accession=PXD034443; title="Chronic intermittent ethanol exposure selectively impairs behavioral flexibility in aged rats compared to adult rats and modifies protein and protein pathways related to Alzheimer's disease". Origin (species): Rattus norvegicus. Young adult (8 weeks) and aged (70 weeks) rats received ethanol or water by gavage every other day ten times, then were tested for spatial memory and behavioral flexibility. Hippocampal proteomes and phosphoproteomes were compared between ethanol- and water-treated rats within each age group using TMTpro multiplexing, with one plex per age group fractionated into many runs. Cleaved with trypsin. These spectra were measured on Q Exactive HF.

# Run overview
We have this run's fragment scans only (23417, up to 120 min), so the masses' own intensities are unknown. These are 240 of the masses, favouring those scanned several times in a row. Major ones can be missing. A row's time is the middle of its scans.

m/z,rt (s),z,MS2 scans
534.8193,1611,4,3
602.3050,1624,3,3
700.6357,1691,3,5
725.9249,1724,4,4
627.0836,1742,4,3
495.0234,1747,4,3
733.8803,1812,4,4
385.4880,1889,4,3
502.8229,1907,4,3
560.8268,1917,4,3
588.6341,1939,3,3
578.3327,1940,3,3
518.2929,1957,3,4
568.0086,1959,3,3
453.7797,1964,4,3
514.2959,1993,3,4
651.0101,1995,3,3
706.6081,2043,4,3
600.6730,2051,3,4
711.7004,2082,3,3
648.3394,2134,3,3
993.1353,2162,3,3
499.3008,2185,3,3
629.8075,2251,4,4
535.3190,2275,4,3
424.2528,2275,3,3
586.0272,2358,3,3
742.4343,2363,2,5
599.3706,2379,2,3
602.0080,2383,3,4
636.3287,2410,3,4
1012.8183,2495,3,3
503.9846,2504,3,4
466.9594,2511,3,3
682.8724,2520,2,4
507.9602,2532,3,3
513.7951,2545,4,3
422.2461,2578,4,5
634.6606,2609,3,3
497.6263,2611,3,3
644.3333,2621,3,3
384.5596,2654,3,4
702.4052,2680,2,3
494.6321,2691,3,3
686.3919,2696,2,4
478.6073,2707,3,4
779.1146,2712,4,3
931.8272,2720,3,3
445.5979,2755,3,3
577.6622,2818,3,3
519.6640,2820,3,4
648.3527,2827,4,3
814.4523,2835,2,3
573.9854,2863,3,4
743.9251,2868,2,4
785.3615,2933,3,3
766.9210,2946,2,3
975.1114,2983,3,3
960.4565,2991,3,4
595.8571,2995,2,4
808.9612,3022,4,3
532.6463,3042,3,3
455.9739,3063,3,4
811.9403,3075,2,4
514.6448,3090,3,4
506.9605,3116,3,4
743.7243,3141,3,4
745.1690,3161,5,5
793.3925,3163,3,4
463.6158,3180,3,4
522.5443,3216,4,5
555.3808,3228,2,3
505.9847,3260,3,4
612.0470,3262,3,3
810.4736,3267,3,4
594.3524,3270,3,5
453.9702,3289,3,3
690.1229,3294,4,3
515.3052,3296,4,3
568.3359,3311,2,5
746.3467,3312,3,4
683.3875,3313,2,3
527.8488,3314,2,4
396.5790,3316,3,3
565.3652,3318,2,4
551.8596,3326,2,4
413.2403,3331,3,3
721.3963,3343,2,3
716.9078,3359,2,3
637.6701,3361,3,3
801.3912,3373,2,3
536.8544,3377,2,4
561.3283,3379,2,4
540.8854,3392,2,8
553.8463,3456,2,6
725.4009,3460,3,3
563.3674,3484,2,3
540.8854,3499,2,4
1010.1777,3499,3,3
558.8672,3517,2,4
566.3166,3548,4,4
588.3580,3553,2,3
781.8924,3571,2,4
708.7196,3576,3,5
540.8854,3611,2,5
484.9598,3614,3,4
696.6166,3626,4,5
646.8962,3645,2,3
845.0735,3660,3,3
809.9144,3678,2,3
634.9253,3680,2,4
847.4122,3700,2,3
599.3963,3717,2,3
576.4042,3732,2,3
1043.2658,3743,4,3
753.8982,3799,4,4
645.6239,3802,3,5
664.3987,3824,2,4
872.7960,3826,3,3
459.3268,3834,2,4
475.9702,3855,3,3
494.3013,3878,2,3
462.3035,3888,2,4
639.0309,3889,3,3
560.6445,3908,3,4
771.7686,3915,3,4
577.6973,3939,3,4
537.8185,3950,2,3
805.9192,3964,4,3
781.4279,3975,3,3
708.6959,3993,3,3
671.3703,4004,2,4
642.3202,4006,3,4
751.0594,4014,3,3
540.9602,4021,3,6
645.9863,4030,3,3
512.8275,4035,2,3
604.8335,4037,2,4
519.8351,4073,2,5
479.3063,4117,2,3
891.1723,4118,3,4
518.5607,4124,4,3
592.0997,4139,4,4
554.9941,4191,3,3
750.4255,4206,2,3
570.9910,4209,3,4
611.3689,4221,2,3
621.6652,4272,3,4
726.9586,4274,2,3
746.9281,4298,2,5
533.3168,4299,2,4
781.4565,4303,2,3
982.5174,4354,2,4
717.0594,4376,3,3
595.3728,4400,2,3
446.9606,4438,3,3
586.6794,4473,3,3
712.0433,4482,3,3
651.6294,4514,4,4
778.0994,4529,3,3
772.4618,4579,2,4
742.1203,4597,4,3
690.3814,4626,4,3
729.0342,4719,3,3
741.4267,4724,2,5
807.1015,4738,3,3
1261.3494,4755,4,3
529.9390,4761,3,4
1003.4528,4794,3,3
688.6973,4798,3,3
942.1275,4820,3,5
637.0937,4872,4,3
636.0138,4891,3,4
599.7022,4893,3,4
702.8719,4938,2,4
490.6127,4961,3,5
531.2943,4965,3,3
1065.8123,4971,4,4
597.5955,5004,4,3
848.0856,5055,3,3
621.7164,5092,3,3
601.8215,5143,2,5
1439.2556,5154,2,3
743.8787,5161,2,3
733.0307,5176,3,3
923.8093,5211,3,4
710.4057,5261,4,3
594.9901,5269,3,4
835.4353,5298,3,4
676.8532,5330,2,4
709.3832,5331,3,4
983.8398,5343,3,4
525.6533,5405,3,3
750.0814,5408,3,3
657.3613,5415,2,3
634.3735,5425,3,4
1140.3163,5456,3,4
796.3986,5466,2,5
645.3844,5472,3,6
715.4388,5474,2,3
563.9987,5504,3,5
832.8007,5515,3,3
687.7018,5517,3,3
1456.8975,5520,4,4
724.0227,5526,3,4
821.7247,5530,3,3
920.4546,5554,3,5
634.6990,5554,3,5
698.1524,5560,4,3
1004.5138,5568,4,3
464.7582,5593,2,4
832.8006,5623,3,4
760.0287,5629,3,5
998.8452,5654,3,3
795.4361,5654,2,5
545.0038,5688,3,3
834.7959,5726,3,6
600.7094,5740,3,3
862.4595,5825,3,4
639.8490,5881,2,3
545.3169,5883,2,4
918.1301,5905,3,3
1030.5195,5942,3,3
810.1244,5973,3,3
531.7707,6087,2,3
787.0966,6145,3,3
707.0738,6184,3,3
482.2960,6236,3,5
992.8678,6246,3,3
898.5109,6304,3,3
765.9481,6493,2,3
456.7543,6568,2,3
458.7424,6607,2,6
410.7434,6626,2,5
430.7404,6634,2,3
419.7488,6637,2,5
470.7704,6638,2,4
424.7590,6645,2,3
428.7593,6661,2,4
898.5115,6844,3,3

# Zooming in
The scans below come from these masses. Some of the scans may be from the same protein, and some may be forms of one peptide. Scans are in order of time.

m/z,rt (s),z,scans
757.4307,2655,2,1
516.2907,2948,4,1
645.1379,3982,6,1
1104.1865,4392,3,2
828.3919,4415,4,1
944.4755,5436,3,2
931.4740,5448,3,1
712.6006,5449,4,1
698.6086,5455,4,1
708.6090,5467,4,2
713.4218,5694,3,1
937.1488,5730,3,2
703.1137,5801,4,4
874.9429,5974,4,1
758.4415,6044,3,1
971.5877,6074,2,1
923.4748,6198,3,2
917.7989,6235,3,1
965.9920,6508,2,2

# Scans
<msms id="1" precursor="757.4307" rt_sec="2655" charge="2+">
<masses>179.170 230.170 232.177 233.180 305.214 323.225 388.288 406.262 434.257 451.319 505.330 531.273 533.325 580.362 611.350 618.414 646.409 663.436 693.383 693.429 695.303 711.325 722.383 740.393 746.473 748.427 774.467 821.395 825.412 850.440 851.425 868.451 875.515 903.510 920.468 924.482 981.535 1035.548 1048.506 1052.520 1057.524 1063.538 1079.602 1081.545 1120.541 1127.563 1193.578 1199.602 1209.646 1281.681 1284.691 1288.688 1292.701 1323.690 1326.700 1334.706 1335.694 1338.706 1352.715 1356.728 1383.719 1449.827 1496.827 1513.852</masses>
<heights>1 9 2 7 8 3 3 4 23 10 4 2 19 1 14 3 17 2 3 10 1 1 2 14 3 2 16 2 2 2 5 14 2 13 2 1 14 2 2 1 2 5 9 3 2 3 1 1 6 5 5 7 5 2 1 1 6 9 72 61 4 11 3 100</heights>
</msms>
Putative peptide: (tmtpro)-EVLQEC(cam)K(tmtpro)
ID confidence: 0.99
What each peak is: 1513.852 -> precursor+ | 434.257 -> b1+ | 533.325 -> b2+ | 646.409 -> b3+ | 774.467 -> b4+ | 981.535 -> y5+ | 611.350 -> y2+ | 740.393 -> y3+ | 868.451 -> y4+ | 903.510 -> b5+ | 451.319 -> y1+ | 305.214 -> tag ion | 1063.538 -> b6+ | 851.425 -> y4-NH3+ | 505.330 -> a2+ | 406.262 -> a1+ | 746.473 -> a4+ | 618.414 -> a3+ | 875.515 -> a5+ | 748.427 -> precursor-H2O++ | 1035.548 -> a6+ | 722.383 -> y3-H2O+ | 850.440 -> y4-H2O+

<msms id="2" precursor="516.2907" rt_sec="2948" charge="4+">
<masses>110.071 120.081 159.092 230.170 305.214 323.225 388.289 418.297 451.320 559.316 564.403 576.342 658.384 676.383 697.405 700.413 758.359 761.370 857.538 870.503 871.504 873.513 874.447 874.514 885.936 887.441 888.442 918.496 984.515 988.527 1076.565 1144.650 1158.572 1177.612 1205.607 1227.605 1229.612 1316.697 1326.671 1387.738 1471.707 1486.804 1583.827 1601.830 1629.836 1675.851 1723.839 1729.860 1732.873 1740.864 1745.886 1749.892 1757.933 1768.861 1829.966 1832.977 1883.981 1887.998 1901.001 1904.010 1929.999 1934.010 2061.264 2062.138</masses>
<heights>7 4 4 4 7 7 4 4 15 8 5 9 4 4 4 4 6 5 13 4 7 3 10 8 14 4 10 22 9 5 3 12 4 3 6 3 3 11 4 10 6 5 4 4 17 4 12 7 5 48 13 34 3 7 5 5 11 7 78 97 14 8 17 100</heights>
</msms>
Putative peptide: no peptide assigned

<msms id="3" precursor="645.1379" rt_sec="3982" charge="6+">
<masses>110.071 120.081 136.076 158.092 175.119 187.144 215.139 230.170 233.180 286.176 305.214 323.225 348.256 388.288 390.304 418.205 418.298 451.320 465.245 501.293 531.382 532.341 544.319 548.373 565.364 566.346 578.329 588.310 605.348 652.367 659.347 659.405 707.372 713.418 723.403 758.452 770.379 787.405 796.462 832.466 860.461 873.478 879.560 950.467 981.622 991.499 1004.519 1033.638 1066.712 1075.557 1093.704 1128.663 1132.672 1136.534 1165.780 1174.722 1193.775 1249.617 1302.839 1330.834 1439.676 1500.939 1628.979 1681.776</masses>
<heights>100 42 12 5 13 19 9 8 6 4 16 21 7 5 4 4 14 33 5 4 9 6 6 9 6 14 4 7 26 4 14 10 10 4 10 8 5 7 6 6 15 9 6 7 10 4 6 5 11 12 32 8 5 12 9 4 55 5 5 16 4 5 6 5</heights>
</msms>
Putative peptide: (tmtpro)-M(ox)TVAHMWFDNQIHEADTTEDQSGTSFDK(tmtpro)
ID confidence: 0.90
What each peak is: 110.071 -> H immonium | 120.081 -> F immonium | 451.320 -> y1+ | 305.214 -> tag ion | 860.461 -> b5+ | 566.346 -> y2+ | 723.403 -> b4+ | 659.405 -> b4-CH4SO+ | 796.462 -> b5-CH4SO+ | 832.466 -> a5+ | 1681.776 -> b11+ | 991.499 -> b6+ | 713.418 -> y3+ | 652.367 -> b3+ | 1439.676 -> b9+

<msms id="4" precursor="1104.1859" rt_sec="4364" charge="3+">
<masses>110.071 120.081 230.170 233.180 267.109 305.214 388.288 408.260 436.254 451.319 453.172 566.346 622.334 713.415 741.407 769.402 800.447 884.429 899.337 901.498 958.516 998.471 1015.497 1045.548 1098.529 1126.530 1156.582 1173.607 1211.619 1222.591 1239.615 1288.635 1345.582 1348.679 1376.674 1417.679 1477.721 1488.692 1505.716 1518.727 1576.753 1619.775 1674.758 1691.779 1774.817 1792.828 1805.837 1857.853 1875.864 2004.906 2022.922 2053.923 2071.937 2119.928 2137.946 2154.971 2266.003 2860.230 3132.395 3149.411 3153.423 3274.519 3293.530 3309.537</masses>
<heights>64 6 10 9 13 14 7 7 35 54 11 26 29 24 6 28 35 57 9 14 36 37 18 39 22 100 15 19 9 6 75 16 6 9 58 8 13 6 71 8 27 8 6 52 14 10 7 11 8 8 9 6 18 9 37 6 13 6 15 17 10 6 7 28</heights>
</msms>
Compared with scan 3, this peptide measures about 555.25 Da lighter. Recurring here: that scan's y1+, y2+ and y3+. Moved by the same mass: that scan's b6+ to 436.254 (b1+ here), b9+ to 884.429 (b4+ here), b11+ to 1126.530 (b6+ here).
Putative peptide: (tmtpro)-MWFDNQIHEADTTEDQSGTSFDK(tmtpro)
ID confidence: 0.99
What each peak is: 1126.530 -> b6+ | 1239.615 -> b7+ | 1505.716 -> b9+ | 110.071 -> H immonium | 1376.674 -> b8+ | 884.429 -> b4+ | 451.319 -> y1+ | 1691.779 -> b11+ | 1045.548 -> y7+ | 998.471 -> b5+ | 2137.946 -> b15+ | 958.516 -> y6+ | 800.447 -> y4+ | 436.254 -> b1+ | 622.334 -> b2+ | 769.402 -> b3+ | 1576.753 -> b10+ | 566.346 -> y2+ | 713.415 -> y3+ | 1098.529 -> a6+ | 1173.607 -> y8+ | 2071.937 -> y16+ | 1288.635 -> y9+ | 1156.582 -> y8-NH3+ | 901.498 -> y5+ | 305.214 -> tag ion | 1774.817 -> b12-H2O+ | 1477.721 -> a9+ | 267.109 -> HE internal | 2266.003 -> b16+ | 453.172 -> HEAD internal | 1792.828 -> b12+ | 1348.679 -> a8+ | 2119.928 -> b15-H2O+ | 2022.922 -> b14+ | 1211.619 -> a7+ | 1417.679 -> y10+ | 1875.864 -> b13-H2O+ | 1518.727 -> y11+ | 1619.775 -> y12+ | 2004.906 -> b14-H2O+ | 1805.837 -> y14+ | 408.260 -> a1+ | 1674.758 -> b11-NH3+ | 1488.692 -> b9-NH3+ | 2053.923 -> y16-H2O+ | 1222.591 -> b7-NH3+ | 741.407 -> a3+ | 120.081 -> F immonium | 2860.230 -> b22+

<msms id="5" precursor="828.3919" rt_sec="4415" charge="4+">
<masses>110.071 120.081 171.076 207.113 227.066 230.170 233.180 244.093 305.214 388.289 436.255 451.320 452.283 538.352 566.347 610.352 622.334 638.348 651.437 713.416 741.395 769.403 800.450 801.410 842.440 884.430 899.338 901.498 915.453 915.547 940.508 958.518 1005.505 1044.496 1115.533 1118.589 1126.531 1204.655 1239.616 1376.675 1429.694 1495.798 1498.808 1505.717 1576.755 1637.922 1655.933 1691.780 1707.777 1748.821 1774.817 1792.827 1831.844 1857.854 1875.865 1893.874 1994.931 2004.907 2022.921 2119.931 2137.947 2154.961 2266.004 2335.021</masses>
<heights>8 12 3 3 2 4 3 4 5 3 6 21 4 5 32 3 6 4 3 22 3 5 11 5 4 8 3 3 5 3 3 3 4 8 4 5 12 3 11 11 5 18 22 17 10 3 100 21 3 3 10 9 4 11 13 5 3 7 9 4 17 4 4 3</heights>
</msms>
The same neutral mass as scan 4, in a different charge state. Shared peaks include scan 4's b15+, b16+, y1+, y2+, y3+, y4+, y5+ and y6+.
Putative peptide: (tmtpro)-MWFDNQIHEADTTEDQSGTSFDK(tmtpro)
ID confidence: 0.99
What each peak is: 566.347 -> y2+ | 713.416 -> y3+ | 451.320 -> y1+ | 1691.780 -> b11+ | 1505.717 -> b9+ | 2137.947 -> b15+ | 1875.865 -> b13-H2O+ | 1126.531 -> b6+ | 120.081 -> F immonium | 1376.675 -> b8+ | 800.450 -> y4+ | 1239.616 -> b7+ | 1774.817 -> b12-H2O+ | 1576.755 -> b10+ | 2022.921 -> b14+ | 1792.827 -> b12+ | 110.071 -> H immonium | 884.430 -> b4+ | 2004.907 -> b14-H2O+ | 622.334 -> b2+ | 436.255 -> b1+ | 769.403 -> b3+ | 1893.874 -> b13+ | 305.214 -> tag ion | 2119.931 -> b15-H2O+ | 2266.004 -> b16+ | 244.093 -> DQ internal | 958.518 -> y6+ | 1994.931 -> a14+ | 2335.021 -> b17-H2O+ | 940.508 -> y6-H2O+ | 901.498 -> y5+

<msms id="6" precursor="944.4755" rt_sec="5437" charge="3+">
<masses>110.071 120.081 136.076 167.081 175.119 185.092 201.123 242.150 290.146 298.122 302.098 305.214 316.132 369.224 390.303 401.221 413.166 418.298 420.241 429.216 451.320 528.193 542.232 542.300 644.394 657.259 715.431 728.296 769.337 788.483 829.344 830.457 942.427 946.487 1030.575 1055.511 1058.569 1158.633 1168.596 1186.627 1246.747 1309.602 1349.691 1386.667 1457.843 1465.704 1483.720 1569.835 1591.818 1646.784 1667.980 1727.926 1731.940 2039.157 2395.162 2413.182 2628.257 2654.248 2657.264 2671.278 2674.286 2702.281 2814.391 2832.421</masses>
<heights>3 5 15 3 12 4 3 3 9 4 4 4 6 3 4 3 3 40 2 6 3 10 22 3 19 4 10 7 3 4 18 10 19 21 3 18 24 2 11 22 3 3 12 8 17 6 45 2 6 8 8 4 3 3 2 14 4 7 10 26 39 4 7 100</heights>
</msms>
Putative peptide: (tmtpro)-LGC(cam)GVGC(cam)RLEYGVGSRLGC(cam)GVGSR at M+1
ID confidence: 0.20
Other possibilities: (tmtpro)-DFTSEQIDEILQNHTEIVFAR plus a sodium ion in place of a proton (+21.982 Da), site not determined (0.05); other (0.75)
Different peptides fit this precursor.
What each peak is, assuming the first: 418.298 -> b1+ | 1186.627 -> y12-H2O+ | 136.076 -> Y immonium | 2413.182 -> b20+ | 175.119 -> y1+ | 830.457 -> b6-H2O+ | 390.303 -> a1+ | 305.214 -> tag ion | 401.221 -> y4-NH3+ | 2395.162 -> b20-H2O+

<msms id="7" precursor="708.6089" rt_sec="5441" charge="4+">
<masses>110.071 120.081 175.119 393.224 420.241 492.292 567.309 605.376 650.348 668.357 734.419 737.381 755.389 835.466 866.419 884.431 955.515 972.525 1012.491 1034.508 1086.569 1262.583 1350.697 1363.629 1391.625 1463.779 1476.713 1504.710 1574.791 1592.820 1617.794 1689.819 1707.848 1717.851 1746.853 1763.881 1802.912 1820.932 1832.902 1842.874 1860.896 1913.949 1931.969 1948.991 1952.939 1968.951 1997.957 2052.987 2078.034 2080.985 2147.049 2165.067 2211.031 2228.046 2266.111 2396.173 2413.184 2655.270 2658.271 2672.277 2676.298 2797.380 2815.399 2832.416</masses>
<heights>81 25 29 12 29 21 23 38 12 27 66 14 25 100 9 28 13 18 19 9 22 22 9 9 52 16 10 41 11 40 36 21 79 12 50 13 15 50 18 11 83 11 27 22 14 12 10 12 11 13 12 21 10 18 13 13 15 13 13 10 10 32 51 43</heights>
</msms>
Putative peptide: (tmtpro)-DFTSEQIDEILQNHTEIVFAR plus a sodium ion in place of a proton (+21.982 Da), site not determined
ID confidence: 0.90
What each peak is: 835.466 -> y7+ | 110.071 -> H immonium | 734.419 -> y6+ | 1391.625 -> b9+ | 1504.710 -> b10+ | 605.376 -> y5+ | 1617.794 -> b11+ | 420.241 -> b1+ | 175.119 -> y1+ | 884.431 -> b5+ | 668.357 -> b3+ | 120.081 -> F immonium | 755.389 -> b4+ | 567.309 -> b2+ | 1086.569 -> y9+ | 1262.583 -> b8+ | 1689.819 -> y14-NH3+ | 492.292 -> y4+ | 1012.491 -> b6+ | 972.525 -> y8+ | 1802.912 -> y15-NH3+ | 737.381 -> b4-H2O+ | 2080.985 -> b15-NH3+ | 650.348 -> b3-H2O+ | 393.224 -> y3+ | 2147.049 -> y18-NH3+ | 1842.874 -> b13-NH3+ | 1476.713 -> a10+ | 866.419 -> b5-H2O+ | 1363.629 -> a9+

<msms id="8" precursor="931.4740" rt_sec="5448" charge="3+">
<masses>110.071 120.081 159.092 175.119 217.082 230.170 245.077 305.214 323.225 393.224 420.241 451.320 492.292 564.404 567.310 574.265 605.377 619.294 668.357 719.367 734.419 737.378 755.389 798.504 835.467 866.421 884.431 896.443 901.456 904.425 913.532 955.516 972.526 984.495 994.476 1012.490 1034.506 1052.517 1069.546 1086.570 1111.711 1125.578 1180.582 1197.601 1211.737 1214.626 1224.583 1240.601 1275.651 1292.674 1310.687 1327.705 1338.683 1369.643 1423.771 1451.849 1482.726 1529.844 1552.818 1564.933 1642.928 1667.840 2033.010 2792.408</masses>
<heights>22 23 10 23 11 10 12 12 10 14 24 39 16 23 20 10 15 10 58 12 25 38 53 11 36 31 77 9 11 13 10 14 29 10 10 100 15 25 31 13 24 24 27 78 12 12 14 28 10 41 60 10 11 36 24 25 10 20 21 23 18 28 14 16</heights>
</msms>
Putative peptide: unidentified

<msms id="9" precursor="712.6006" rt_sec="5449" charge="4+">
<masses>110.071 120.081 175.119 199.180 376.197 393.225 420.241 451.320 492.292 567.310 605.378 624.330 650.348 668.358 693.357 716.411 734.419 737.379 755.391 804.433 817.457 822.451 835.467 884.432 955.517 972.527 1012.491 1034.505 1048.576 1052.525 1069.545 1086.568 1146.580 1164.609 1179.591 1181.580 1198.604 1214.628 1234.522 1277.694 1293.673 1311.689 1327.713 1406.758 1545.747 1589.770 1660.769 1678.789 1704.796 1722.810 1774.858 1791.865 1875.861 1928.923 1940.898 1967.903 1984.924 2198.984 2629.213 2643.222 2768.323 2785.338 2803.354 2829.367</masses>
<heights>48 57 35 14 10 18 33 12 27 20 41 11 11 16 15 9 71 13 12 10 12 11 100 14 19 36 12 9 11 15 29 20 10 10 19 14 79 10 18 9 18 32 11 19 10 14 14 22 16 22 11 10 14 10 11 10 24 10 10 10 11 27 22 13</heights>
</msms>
Relative to scan 7, this peptide measures about 15.97 Da heavier. Recurring here: scan 7's y1+, y3+, y4+, y5+, y6+, y7+, y8+ and y9+.
Putative peptide: (tmtpro)-DFTSEQIDEILQNHTEIVFAR and a calcium ion in place of two protons (+37.947 Da), position not fixed by the fragments
ID confidence: 0.90
What each peak is: 835.467 -> y7+ | 734.419 -> y6+ | 120.081 -> F immonium | 110.071 -> H immonium | 605.378 -> y5+ | 972.527 -> y8+ | 175.119 -> y1+ | 420.241 -> b1+ | 1069.545 -> y9-NH3+ | 492.292 -> y4+ | 1722.810 -> y14+ | 567.310 -> b2+ | 1086.568 -> y9+ | 393.225 -> y3+ | 1704.796 -> y14-H2O+ | 668.358 -> b3+ | 1875.861 -> b13+ | 884.432 -> b5+ | 737.379 -> b4-H2O+ | 755.391 -> b4+ | 1012.491 -> b6+ | 817.457 -> y7-H2O+ | 650.348 -> b3-H2O+ | 1327.713 -> y11+ | 376.197 -> y3-NH3+ | 1214.628 -> y10+ | 716.411 -> y6-H2O+

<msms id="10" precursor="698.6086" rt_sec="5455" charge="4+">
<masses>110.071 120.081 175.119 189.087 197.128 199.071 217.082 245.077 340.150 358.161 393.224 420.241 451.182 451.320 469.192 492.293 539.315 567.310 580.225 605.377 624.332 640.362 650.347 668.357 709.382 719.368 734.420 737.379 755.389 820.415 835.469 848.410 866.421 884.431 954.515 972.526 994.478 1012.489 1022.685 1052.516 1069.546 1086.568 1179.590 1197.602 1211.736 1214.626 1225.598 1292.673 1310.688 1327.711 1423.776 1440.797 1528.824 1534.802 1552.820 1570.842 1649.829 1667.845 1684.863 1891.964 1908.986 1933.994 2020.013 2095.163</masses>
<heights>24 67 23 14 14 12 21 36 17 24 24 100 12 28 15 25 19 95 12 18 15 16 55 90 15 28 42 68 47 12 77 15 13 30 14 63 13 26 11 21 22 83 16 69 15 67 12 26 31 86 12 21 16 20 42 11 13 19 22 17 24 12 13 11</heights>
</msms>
Putative peptide: unidentified

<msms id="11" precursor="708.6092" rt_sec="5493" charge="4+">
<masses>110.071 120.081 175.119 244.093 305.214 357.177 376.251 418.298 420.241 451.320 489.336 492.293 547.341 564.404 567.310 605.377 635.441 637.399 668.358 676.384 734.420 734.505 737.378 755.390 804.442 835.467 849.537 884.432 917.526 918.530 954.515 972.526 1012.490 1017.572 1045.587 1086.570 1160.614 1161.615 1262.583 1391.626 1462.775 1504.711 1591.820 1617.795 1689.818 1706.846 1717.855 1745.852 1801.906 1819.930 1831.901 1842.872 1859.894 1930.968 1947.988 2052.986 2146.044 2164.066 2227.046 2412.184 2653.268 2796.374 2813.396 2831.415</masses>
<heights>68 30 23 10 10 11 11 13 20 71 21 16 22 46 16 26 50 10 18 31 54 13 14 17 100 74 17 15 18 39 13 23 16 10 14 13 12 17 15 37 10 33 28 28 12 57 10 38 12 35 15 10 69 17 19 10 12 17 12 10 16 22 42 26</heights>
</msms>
Same precursor as scan 7. A modification may sit on another residue here, which would move the fragments between the two sites. Shared peaks include scan 7's b11+, y1+, y4+, y5+, y6+, y7+, y8+ and y9+.
Putative peptide: (tmtpro)-DFTSEQIDEILQNHTEIVFAR with a sodium ion in place of a proton (+21.982 Da); the site is not settled
ID confidence: 0.90
What each peak is: 835.467 -> y7+ | 1859.894 -> b13+ | 110.071 -> H immonium | 1706.846 -> y14+ | 734.420 -> y6+ | 1745.852 -> b12+ | 1391.626 -> b9+ | 1819.930 -> y15+ | 1504.711 -> b10+ | 120.081 -> F immonium | 1591.820 -> y13+ | 1617.795 -> b11+ | 605.377 -> y5+ | 2831.415 -> precursor+ | 175.119 -> y1+ | 972.526 -> y8+ | 420.241 -> b1+ | 1947.988 -> y16+ | 668.358 -> b3+ | 755.390 -> b4+ | 1930.968 -> y16-NH3+ | 2164.066 -> y18+ | 1012.490 -> b6+ | 492.293 -> y4+ | 567.310 -> b2+ | 1831.901 -> a13+ | 884.432 -> b5+ | 737.378 -> b4-H2O+ | 1086.570 -> y9+ | 954.515 -> y8-H2O+ | 1689.818 -> y14-NH3+ | 1801.906 -> y15-H2O+ | 2227.046 -> b16+ | 2146.044 -> y18-H2O+ | 357.177 -> QID internal | 305.214 -> tag ion | 1842.872 -> b13-NH3+ | 1717.855 -> a12+ | 2412.184 -> y20+

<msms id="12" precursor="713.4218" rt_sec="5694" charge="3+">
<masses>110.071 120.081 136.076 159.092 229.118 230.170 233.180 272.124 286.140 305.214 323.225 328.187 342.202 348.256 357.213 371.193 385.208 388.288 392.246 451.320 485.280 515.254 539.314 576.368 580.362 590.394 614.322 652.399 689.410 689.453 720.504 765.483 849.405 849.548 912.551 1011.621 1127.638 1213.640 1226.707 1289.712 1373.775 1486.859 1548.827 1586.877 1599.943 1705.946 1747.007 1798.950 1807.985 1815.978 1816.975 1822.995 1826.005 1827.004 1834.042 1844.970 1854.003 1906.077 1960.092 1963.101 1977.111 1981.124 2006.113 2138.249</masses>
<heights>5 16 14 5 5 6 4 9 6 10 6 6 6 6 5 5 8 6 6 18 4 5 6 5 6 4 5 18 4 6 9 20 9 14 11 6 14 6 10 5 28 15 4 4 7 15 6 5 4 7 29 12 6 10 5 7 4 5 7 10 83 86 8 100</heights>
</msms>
Putative peptide: (tmtpro)-SFLIFVYDEIRK(tmtpro)
ID confidence: 0.99
What each peak is: 2138.249 -> precursor+ | 1373.775 -> y8+ | 765.483 -> b4+ | 451.320 -> y1+ | 652.399 -> b3+ | 120.081 -> F immonium | 1486.859 -> y9+ | 136.076 -> Y immonium | 1127.638 -> y6+ | 849.548 -> y4+ | 912.551 -> b5+ | 1226.707 -> y7+ | 305.214 -> tag ion | 720.504 -> y3+ | 1599.943 -> y10+ | 539.314 -> b2+ | 1747.007 -> y11+ | 392.246 -> b1+ | 1011.621 -> b6+ | 1289.712 -> b8+ | 590.394 -> y2-NH3+

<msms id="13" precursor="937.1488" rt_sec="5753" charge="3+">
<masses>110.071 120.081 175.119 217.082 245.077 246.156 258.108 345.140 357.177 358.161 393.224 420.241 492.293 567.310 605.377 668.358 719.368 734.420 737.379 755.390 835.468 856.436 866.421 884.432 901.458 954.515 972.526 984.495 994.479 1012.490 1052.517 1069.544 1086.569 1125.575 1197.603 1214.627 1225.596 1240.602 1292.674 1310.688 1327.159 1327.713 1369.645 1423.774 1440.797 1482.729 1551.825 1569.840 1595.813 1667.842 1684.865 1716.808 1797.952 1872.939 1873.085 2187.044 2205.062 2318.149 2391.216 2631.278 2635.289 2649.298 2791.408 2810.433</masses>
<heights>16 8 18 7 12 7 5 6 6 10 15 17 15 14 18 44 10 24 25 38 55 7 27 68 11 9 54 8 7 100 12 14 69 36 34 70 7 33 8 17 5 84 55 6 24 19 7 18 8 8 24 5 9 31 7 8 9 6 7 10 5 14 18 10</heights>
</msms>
Against scan 7, this peptide measures about 21.98 Da lighter. The peaks in common include scan 7's y1+, y3+, y4+, y5+, y6+, y7+, y8+ and y9+. Moved by the same mass: that scan's b8+ to 1240.602, b9+ to 1369.645, b10+ to 1482.729, b11+ to 1595.813.
Putative peptide: (tmtpro)-DFTSEQIDEILQNHTEIVFAR
ID confidence: 0.99
What each peak is: 1012.490 -> b6+ | 1327.713 -> y11+ | 1214.627 -> y10+ | 1086.569 -> y9+ | 884.432 -> b5+ | 1369.645 -> b9+ | 835.468 -> y7+ | 972.526 -> y8+ | 668.358 -> b3+ | 755.390 -> b4+ | 1125.575 -> b7+ | 1197.603 -> y10-NH3+ | 1240.602 -> b8+ | 866.421 -> b5-H2O+ | 737.379 -> b4-H2O+ | 734.420 -> y6+ | 1440.797 -> y12+ | 1684.865 -> y14+ | 1482.729 -> b10+ | 605.377 -> y5+ | 1569.840 -> y13+ | 175.119 -> y1+ | 1310.688 -> y11-NH3+ | 420.241 -> b1+ | 110.071 -> H immonium | 492.293 -> y4+ | 393.224 -> y3+ | 1069.544 -> y9-NH3+ | 567.310 -> b2+ | 245.077 -> DE internal | 358.161 -> IDE internal | 954.515 -> y8-H2O+ | 2205.062 -> b16+ | 1797.952 -> y15+ | 1667.842 -> y14-NH3+ | 1595.813 -> b11+ | 984.495 -> a6+ | 120.081 -> F immonium | 2187.044 -> b16-H2O+ | 994.479 -> b6-H2O+ | 1551.825 -> y13-H2O+ | 217.082 -> SE internal | 246.156 -> y2+ | 856.436 -> a5+ | 357.177 -> QID internal | 345.140 -> SEQ internal | 1423.774 -> y12-NH3+ | 2318.149 -> b17+ | 258.108 -> EQ internal

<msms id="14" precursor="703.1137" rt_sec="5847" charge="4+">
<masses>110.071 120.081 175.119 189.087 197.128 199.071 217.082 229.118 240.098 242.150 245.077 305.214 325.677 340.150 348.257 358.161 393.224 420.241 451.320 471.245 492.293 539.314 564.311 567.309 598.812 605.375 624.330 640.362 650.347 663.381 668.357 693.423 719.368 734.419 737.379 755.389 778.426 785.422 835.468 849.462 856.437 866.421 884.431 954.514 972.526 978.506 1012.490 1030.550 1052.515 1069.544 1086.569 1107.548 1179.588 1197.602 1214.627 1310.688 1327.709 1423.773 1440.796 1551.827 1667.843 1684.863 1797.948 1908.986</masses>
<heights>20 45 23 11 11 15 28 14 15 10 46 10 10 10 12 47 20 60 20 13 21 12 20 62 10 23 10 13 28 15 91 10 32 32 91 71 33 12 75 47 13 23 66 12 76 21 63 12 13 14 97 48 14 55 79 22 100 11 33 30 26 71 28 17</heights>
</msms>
The same neutral mass as scan 13, at another charge, but 2 min later. The peaks in common include that scan's y7+, y8+, y9+, y10+, y11+, y12+, y14+ and y15+.
Putative peptide: (tmtpro)-DFTSEQIDEILQNHTEIVFAR
ID confidence: 0.99
What each peak is: 1327.709 -> y11+ | 1086.569 -> y9+ | 668.357 -> b3+ | 737.379 -> b4-H2O+ | 1214.627 -> y10+ | 972.526 -> y8+ | 835.468 -> y7+ | 1684.863 -> y14+ | 755.389 -> b4+ | 884.431 -> b5+ | 1012.490 -> b6+ | 567.309 -> b2+ | 420.241 -> b1+ | 1197.602 -> y10-NH3+ | 358.161 -> IDE internal | 245.077 -> DE internal | 120.081 -> F immonium | 1440.796 -> y12+ | 734.419 -> y6+ | 1551.827 -> y13-H2O+ | 650.347 -> b3-H2O+ | 217.082 -> SE internal | 1797.948 -> y15+ | 1667.843 -> y14-NH3+ | 605.375 -> y5+ | 175.119 -> y1+ | 866.421 -> b5-H2O+ | 1310.688 -> y11-NH3+ | 492.293 -> y4+ | 393.224 -> y3+ | 110.071 -> H immonium | 1908.986 -> y16-NH3+ | 199.071 -> SE-H2O internal | 1069.544 -> y9-NH3+ | 229.118 -> ID internal | 471.245 -> IDEI internal | 856.437 -> a5+ | 640.362 -> a3+ | 954.514 -> y8-H2O+ | 785.422 -> y13++ | 539.314 -> a2+ | 1423.773 -> y12-NH3+ | 189.087 -> TS internal | 340.150 -> IDE-H2O internal | 305.214 -> tag ion | 242.150 -> QI internal | 598.812 -> y10-H2O++

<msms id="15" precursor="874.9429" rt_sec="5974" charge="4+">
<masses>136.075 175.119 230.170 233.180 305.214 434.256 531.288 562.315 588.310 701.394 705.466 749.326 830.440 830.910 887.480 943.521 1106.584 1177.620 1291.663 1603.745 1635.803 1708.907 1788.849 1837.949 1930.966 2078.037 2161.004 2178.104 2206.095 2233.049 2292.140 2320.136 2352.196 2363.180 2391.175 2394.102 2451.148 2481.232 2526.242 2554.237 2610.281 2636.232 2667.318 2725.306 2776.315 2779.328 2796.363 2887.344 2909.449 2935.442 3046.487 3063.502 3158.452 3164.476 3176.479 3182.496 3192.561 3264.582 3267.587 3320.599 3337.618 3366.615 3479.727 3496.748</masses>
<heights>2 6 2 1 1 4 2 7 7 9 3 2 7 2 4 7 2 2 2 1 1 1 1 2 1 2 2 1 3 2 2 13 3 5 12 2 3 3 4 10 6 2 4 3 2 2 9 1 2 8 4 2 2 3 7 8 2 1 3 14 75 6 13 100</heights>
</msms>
Putative peptide: (tmtpro)-EQPLDEEMK(tmtpro)EAFQNAYLELGGLGER, carrying a sodium ion in place of a proton (+21.982 Da) at an undetermined site
ID confidence: 0.90
What each peak is: 3496.748 -> precursor+ | 2320.136 -> b14+ | 2391.175 -> b15+ | 2554.237 -> b16+ | 701.394 -> y7+ | 2796.363 -> b18+ | 2935.442 -> y23+ | 588.310 -> y6+ | 562.315 -> b2+ | 830.440 -> y8+ | 943.521 -> y9+ | 175.119 -> y1+ | 2610.281 -> y20+ | 2363.180 -> a15+ | 887.480 -> b5+ | 2667.318 -> b17+ | 434.256 -> b1+ | 3046.487 -> y24-NH3+ | 2526.242 -> a16+ | 2206.095 -> b13+ | 2352.196 -> y18+ | 2725.306 -> y21+ | 2481.232 -> y19+ | 1177.620 -> y11+ | 1106.584 -> y10+ | 2779.328 -> b18-NH3+ | 2292.140 -> a14+ | 3063.502 -> y24+ | 136.075 -> Y immonium | 531.288 -> y5+ | 2909.449 -> b19+ | 1291.663 -> y12+ | 2078.037 -> b12+ | 1930.966 -> b11+ | 2178.104 -> a13+ | 305.214 -> tag ion | 1708.907 -> b9+ | 1788.849 -> y16+

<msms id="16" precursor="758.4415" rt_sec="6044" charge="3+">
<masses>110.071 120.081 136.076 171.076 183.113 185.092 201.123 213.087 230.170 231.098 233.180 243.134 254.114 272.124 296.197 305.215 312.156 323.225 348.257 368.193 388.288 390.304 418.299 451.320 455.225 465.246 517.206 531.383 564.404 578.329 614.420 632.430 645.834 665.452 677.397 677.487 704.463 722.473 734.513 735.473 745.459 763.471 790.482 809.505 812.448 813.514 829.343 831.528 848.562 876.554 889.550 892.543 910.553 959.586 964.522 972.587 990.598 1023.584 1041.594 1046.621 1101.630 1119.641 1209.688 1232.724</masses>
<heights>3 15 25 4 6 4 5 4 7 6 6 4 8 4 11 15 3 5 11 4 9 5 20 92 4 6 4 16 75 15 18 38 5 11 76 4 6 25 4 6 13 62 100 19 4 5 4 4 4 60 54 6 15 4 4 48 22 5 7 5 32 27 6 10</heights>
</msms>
Putative peptide: (tmtpro)-C(cam)IVLVTELMTSGTLK(tmtpro)
ID confidence: 0.99
What each peak is: 790.482 -> b4+ | 451.320 -> y1+ | 677.397 -> b3+ | 564.404 -> y2+ | 889.550 -> b5+ | 972.587 -> b6-H2O+ | 1101.630 -> b7-H2O+ | 1119.641 -> b7+ | 722.473 -> y4+ | 990.598 -> b6+ | 809.505 -> y5+ | 578.329 -> b2+ | 305.215 -> tag ion | 910.553 -> y6+ | 665.452 -> y3+ | 1232.724 -> b8+ | 1041.594 -> y7+ | 183.113 -> VT-H2O internal | 892.543 -> y6-H2O+ | 231.098 -> TE internal | 704.463 -> y4-H2O+ | 465.246 -> b1+ | 201.123 -> VT internal | 1023.584 -> y7-H2O+ | 213.087 -> TE-H2O internal | 243.134 -> EL internal

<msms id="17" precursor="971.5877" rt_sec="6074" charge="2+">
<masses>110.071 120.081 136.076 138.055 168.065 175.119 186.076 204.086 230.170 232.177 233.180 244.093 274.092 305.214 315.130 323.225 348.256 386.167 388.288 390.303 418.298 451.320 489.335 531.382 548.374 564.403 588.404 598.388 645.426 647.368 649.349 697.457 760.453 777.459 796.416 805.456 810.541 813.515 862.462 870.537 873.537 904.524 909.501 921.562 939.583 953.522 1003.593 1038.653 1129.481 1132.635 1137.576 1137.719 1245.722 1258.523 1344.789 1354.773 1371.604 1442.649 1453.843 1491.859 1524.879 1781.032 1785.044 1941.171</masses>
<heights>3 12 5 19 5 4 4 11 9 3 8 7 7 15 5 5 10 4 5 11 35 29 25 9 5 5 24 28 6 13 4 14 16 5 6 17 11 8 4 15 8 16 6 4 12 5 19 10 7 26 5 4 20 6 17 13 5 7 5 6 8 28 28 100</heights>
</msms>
Putative peptide: (tmtpro)-LAVGC(cam)VVELVFK(tmtpro)
ID confidence: 0.99
What each peak is: 418.298 -> b1+ | 451.320 -> y1+ | 598.388 -> y2+ | 1132.635 -> b8+ | 489.335 -> b2+ | 588.404 -> b3+ | 1245.722 -> b9+ | 1003.593 -> b7+ | 1344.789 -> b10+ | 805.456 -> b5+ | 904.524 -> b6+ | 305.214 -> tag ion | 697.457 -> y3+ | 1354.773 -> y9+ | 939.583 -> y5+ | 120.081 -> F immonium | 810.541 -> y4+ | 390.303 -> a1+ | 1038.653 -> y6+ | 1524.879 -> y11+ | 645.426 -> b4+ | 1491.859 -> b11+ | 1453.843 -> y10+ | 777.459 -> a5+ | 1137.719 -> y7+

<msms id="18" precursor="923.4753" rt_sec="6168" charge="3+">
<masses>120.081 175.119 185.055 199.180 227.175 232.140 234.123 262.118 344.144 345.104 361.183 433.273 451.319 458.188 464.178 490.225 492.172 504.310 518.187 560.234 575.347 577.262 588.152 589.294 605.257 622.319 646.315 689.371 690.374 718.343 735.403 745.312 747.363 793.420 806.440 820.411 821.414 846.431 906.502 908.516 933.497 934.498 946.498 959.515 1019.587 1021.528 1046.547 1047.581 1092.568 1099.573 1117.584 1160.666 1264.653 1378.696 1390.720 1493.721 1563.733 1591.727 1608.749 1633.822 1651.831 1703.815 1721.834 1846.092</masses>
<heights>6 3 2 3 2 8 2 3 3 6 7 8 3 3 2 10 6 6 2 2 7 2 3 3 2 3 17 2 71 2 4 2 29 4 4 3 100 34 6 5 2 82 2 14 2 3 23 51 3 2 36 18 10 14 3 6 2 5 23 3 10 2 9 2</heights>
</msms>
Putative peptide: (tmtpro)-QAADMILLDDNFASIVTGVEEGR
ID confidence: 0.99
What each peak is: 821.414 -> b5+ | 934.498 -> b6+ | 690.374 -> b4+ | 1047.581 -> b7+ | 1117.584 -> y11+ | 846.431 -> y8+ | 747.363 -> y7+ | 1046.547 -> y10+ | 1608.749 -> y15+ | 1160.666 -> b8+ | 646.315 -> y6+ | 959.515 -> y9+ | 1378.696 -> y13+ | 490.225 -> y4+ | 1651.831 -> b12+ | 1264.653 -> y12+ | 1721.834 -> y16+ | 232.140 -> y2+ | 433.273 -> b1+ | 575.347 -> b3+ | 361.183 -> y3+ | 504.310 -> b2+ | 1493.721 -> y14+ | 906.502 -> a6+ | 492.172 -> DDNF internal | 120.081 -> F immonium | 345.104 -> DDN internal | 1591.727 -> y15-NH3+ | 793.420 -> a5+ | 175.119 -> y1+ | 1390.720 -> b10+ | 262.118 -> NF internal | 1633.822 -> b12-H2O+ | 344.144 -> LDD internal | 458.188 -> LDDN internal | 199.180 -> IL-CO internal | 589.294 -> y5+ | 1099.573 -> y11-H2O+ | 1703.815 -> y16-H2O+ | 234.123 -> NF-CO internal | 227.175 -> IL internal | 1019.587 -> a7+

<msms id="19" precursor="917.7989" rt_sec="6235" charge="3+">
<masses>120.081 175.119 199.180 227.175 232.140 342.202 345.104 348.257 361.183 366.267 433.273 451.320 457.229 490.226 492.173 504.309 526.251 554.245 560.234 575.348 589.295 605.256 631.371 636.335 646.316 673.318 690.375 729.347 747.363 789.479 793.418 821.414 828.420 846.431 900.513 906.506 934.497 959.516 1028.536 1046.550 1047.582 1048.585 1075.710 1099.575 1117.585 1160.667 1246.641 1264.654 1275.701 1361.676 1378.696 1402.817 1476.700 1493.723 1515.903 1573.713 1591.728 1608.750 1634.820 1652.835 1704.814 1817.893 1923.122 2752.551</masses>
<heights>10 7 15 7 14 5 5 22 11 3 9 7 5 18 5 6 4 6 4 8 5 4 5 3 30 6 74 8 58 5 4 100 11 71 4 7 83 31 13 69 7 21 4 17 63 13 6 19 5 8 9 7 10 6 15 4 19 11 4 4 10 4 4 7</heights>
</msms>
Against scan 18, the neutral mass is about 17.03 Da lighter. Recurring here: scan 18's y5+, y6+, y7+, y8+, y9+, y10+, y11+ and y12+. Moved by the same mass: that scan's b12+ to 1634.820, y13+ to 1361.676, y14+ to 1476.700, y15+ to 1591.728, y16+ to 1704.814.
Putative peptide: (tmtpro)-QAADMILLDDN(-nh3)FASIVTGVEEGR
ID confidence: 0.60
Other possibilities: other (0.40)
What each peak is: 821.414 -> b5+ | 934.497 -> b6+ | 690.375 -> b4+ | 846.431 -> y8+ | 1046.550 -> y10+ | 1117.585 -> y11+ | 747.363 -> y7+ | 959.516 -> y9+ | 646.316 -> y6+ | 1264.654 -> y12+ | 1591.728 -> y15+ | 490.226 -> y4+ | 1099.575 -> y11-H2O+ | 199.180 -> IL-CO internal | 232.140 -> y2+ | 1160.667 -> b8+ | 1028.536 -> y10-H2O+ | 361.183 -> y3+ | 828.420 -> y8-H2O+ | 1704.814 -> y16+ | 1476.700 -> y14+ | 120.081 -> F immonium | 433.273 -> b1+ | 729.347 -> y7-H2O+ | 575.348 -> b3+ | 1361.676 -> y13+ | 175.119 -> y1+ | 227.175 -> IL internal | 1047.582 -> b7+ | 906.506 -> a6+ | 504.309 -> b2+ | 1246.641 -> y12-H2O+ | 342.202 -> LLD internal | 457.229 -> LLDD internal | 1275.701 -> b9+ | 589.295 -> y5+ | 1573.713 -> y15-H2O+ | 1634.820 -> b12+ | 793.418 -> a5+ | 1817.893 -> y17+

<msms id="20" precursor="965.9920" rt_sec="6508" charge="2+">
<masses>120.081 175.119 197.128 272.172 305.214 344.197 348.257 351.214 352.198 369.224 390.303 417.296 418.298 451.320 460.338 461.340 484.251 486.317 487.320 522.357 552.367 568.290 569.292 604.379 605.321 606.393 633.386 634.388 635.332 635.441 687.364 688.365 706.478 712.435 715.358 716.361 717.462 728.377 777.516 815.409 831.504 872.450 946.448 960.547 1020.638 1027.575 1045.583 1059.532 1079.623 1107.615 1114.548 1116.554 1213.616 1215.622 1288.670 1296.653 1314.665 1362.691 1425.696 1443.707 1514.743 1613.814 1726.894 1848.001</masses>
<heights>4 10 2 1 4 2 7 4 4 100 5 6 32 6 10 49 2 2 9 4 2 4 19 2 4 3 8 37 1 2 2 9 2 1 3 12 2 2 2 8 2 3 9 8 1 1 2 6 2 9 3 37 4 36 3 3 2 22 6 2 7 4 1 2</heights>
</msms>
Putative peptide: (tmtpro)-LC(triox)FVGLMSMIDPPR
ID confidence: 0.90
What each peak is: 369.224 -> y3+ | 1215.622 -> y11+ | 418.298 -> b1+ | 1362.691 -> y12+ | 569.292 -> b2+ | 716.361 -> b3+ | 175.119 -> y1+ | 688.365 -> a3+ | 946.448 -> y8+ | 815.409 -> y7+ | 1059.532 -> y9+ | 390.303 -> a1+ | 352.198 -> y3-NH3+ | 120.081 -> F immonium | 351.214 -> y3-H2O+ | 305.214 -> tag ion | 872.450 -> b5+ | 484.251 -> y4+ | 728.377 -> y6+ | 272.172 -> y2+

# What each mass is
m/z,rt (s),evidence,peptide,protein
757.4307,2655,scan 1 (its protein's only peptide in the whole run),(tmtpro)-EVLQEC(cam)K(tmtpro),Dr1 (rests on one peptide)
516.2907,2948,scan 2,not assigned,-
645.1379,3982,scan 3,(tmtpro)-M(ox)TVAHMWFDNQIHEADTTEDQSGTSFDK(tmtpro),Atp1a3
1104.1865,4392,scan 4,(tmtpro)-MWFDNQIHEADTTEDQSGTSFDK(tmtpro),Atp1a3
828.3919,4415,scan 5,(tmtpro)-MWFDNQIHEADTTEDQSGTSFDK(tmtpro),Atp1a3
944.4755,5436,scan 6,(tmtpro)-LGC(cam)GVGC(cam)RLEYGVGSRLGC(cam)GVGSR at M+1 (only a guess),-
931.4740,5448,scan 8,not assigned,-
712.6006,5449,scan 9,"(tmtpro)-DFTSEQIDEILQNHTEIVFAR, carrying a calcium ion in place of two protons (+37.947 Da) at an undetermined site",Atp1a3
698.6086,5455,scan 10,not assigned,-
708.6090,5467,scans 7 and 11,"(tmtpro)-DFTSEQIDEILQNHTEIVFAR plus a sodium ion in place of a proton (+21.982 Da), site not determined",Atp1a3
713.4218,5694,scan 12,(tmtpro)-SFLIFVYDEIRK(tmtpro),Atp1a3
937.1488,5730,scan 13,(tmtpro)-DFTSEQIDEILQNHTEIVFAR,Atp1a3
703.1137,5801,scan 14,(tmtpro)-DFTSEQIDEILQNHTEIVFAR,Atp1a3
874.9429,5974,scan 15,"(tmtpro)-EQPLDEEMK(tmtpro)EAFQNAYLELGGLGER and a sodium ion in place of a proton (+21.982 Da), position not fixed by the fragments",Atp1a3
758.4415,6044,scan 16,(tmtpro)-C(cam)IVLVTELMTSGTLK(tmtpro),Wnk2 (or a close relative)
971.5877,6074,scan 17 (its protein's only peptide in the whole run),(tmtpro)-LAVGC(cam)VVELVFK(tmtpro),Hdac4 (rests on one peptide)
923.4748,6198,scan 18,(tmtpro)-QAADMILLDDNFASIVTGVEEGR,Atp1a3 (or a close relative)
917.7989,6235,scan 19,(tmtpro)-QAADMILLDDN(-nh3)FASIVTGVEEGR (uncertain),"Atp1a3 (or a close relative), if the peptide is right"
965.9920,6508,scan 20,(tmtpro)-LC(triox)FVGLMSMIDPPR,Atp1a3 (or a close relative)

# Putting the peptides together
- Scans 3, 4, 5, 7, 9, 11, 12, 13, 14, 15, 18 and 20: 7 peptides of Sodium/potassium-transporting ATPase subunit alpha-3 (Atp1a3, P06687). These scans cover residues 376-403, 517-541, 573-586, 662-682, 734-756 and 985-996 of its 1013 residues. 2 of the peptides could also come from a close relative. Scan 19 may belong here too.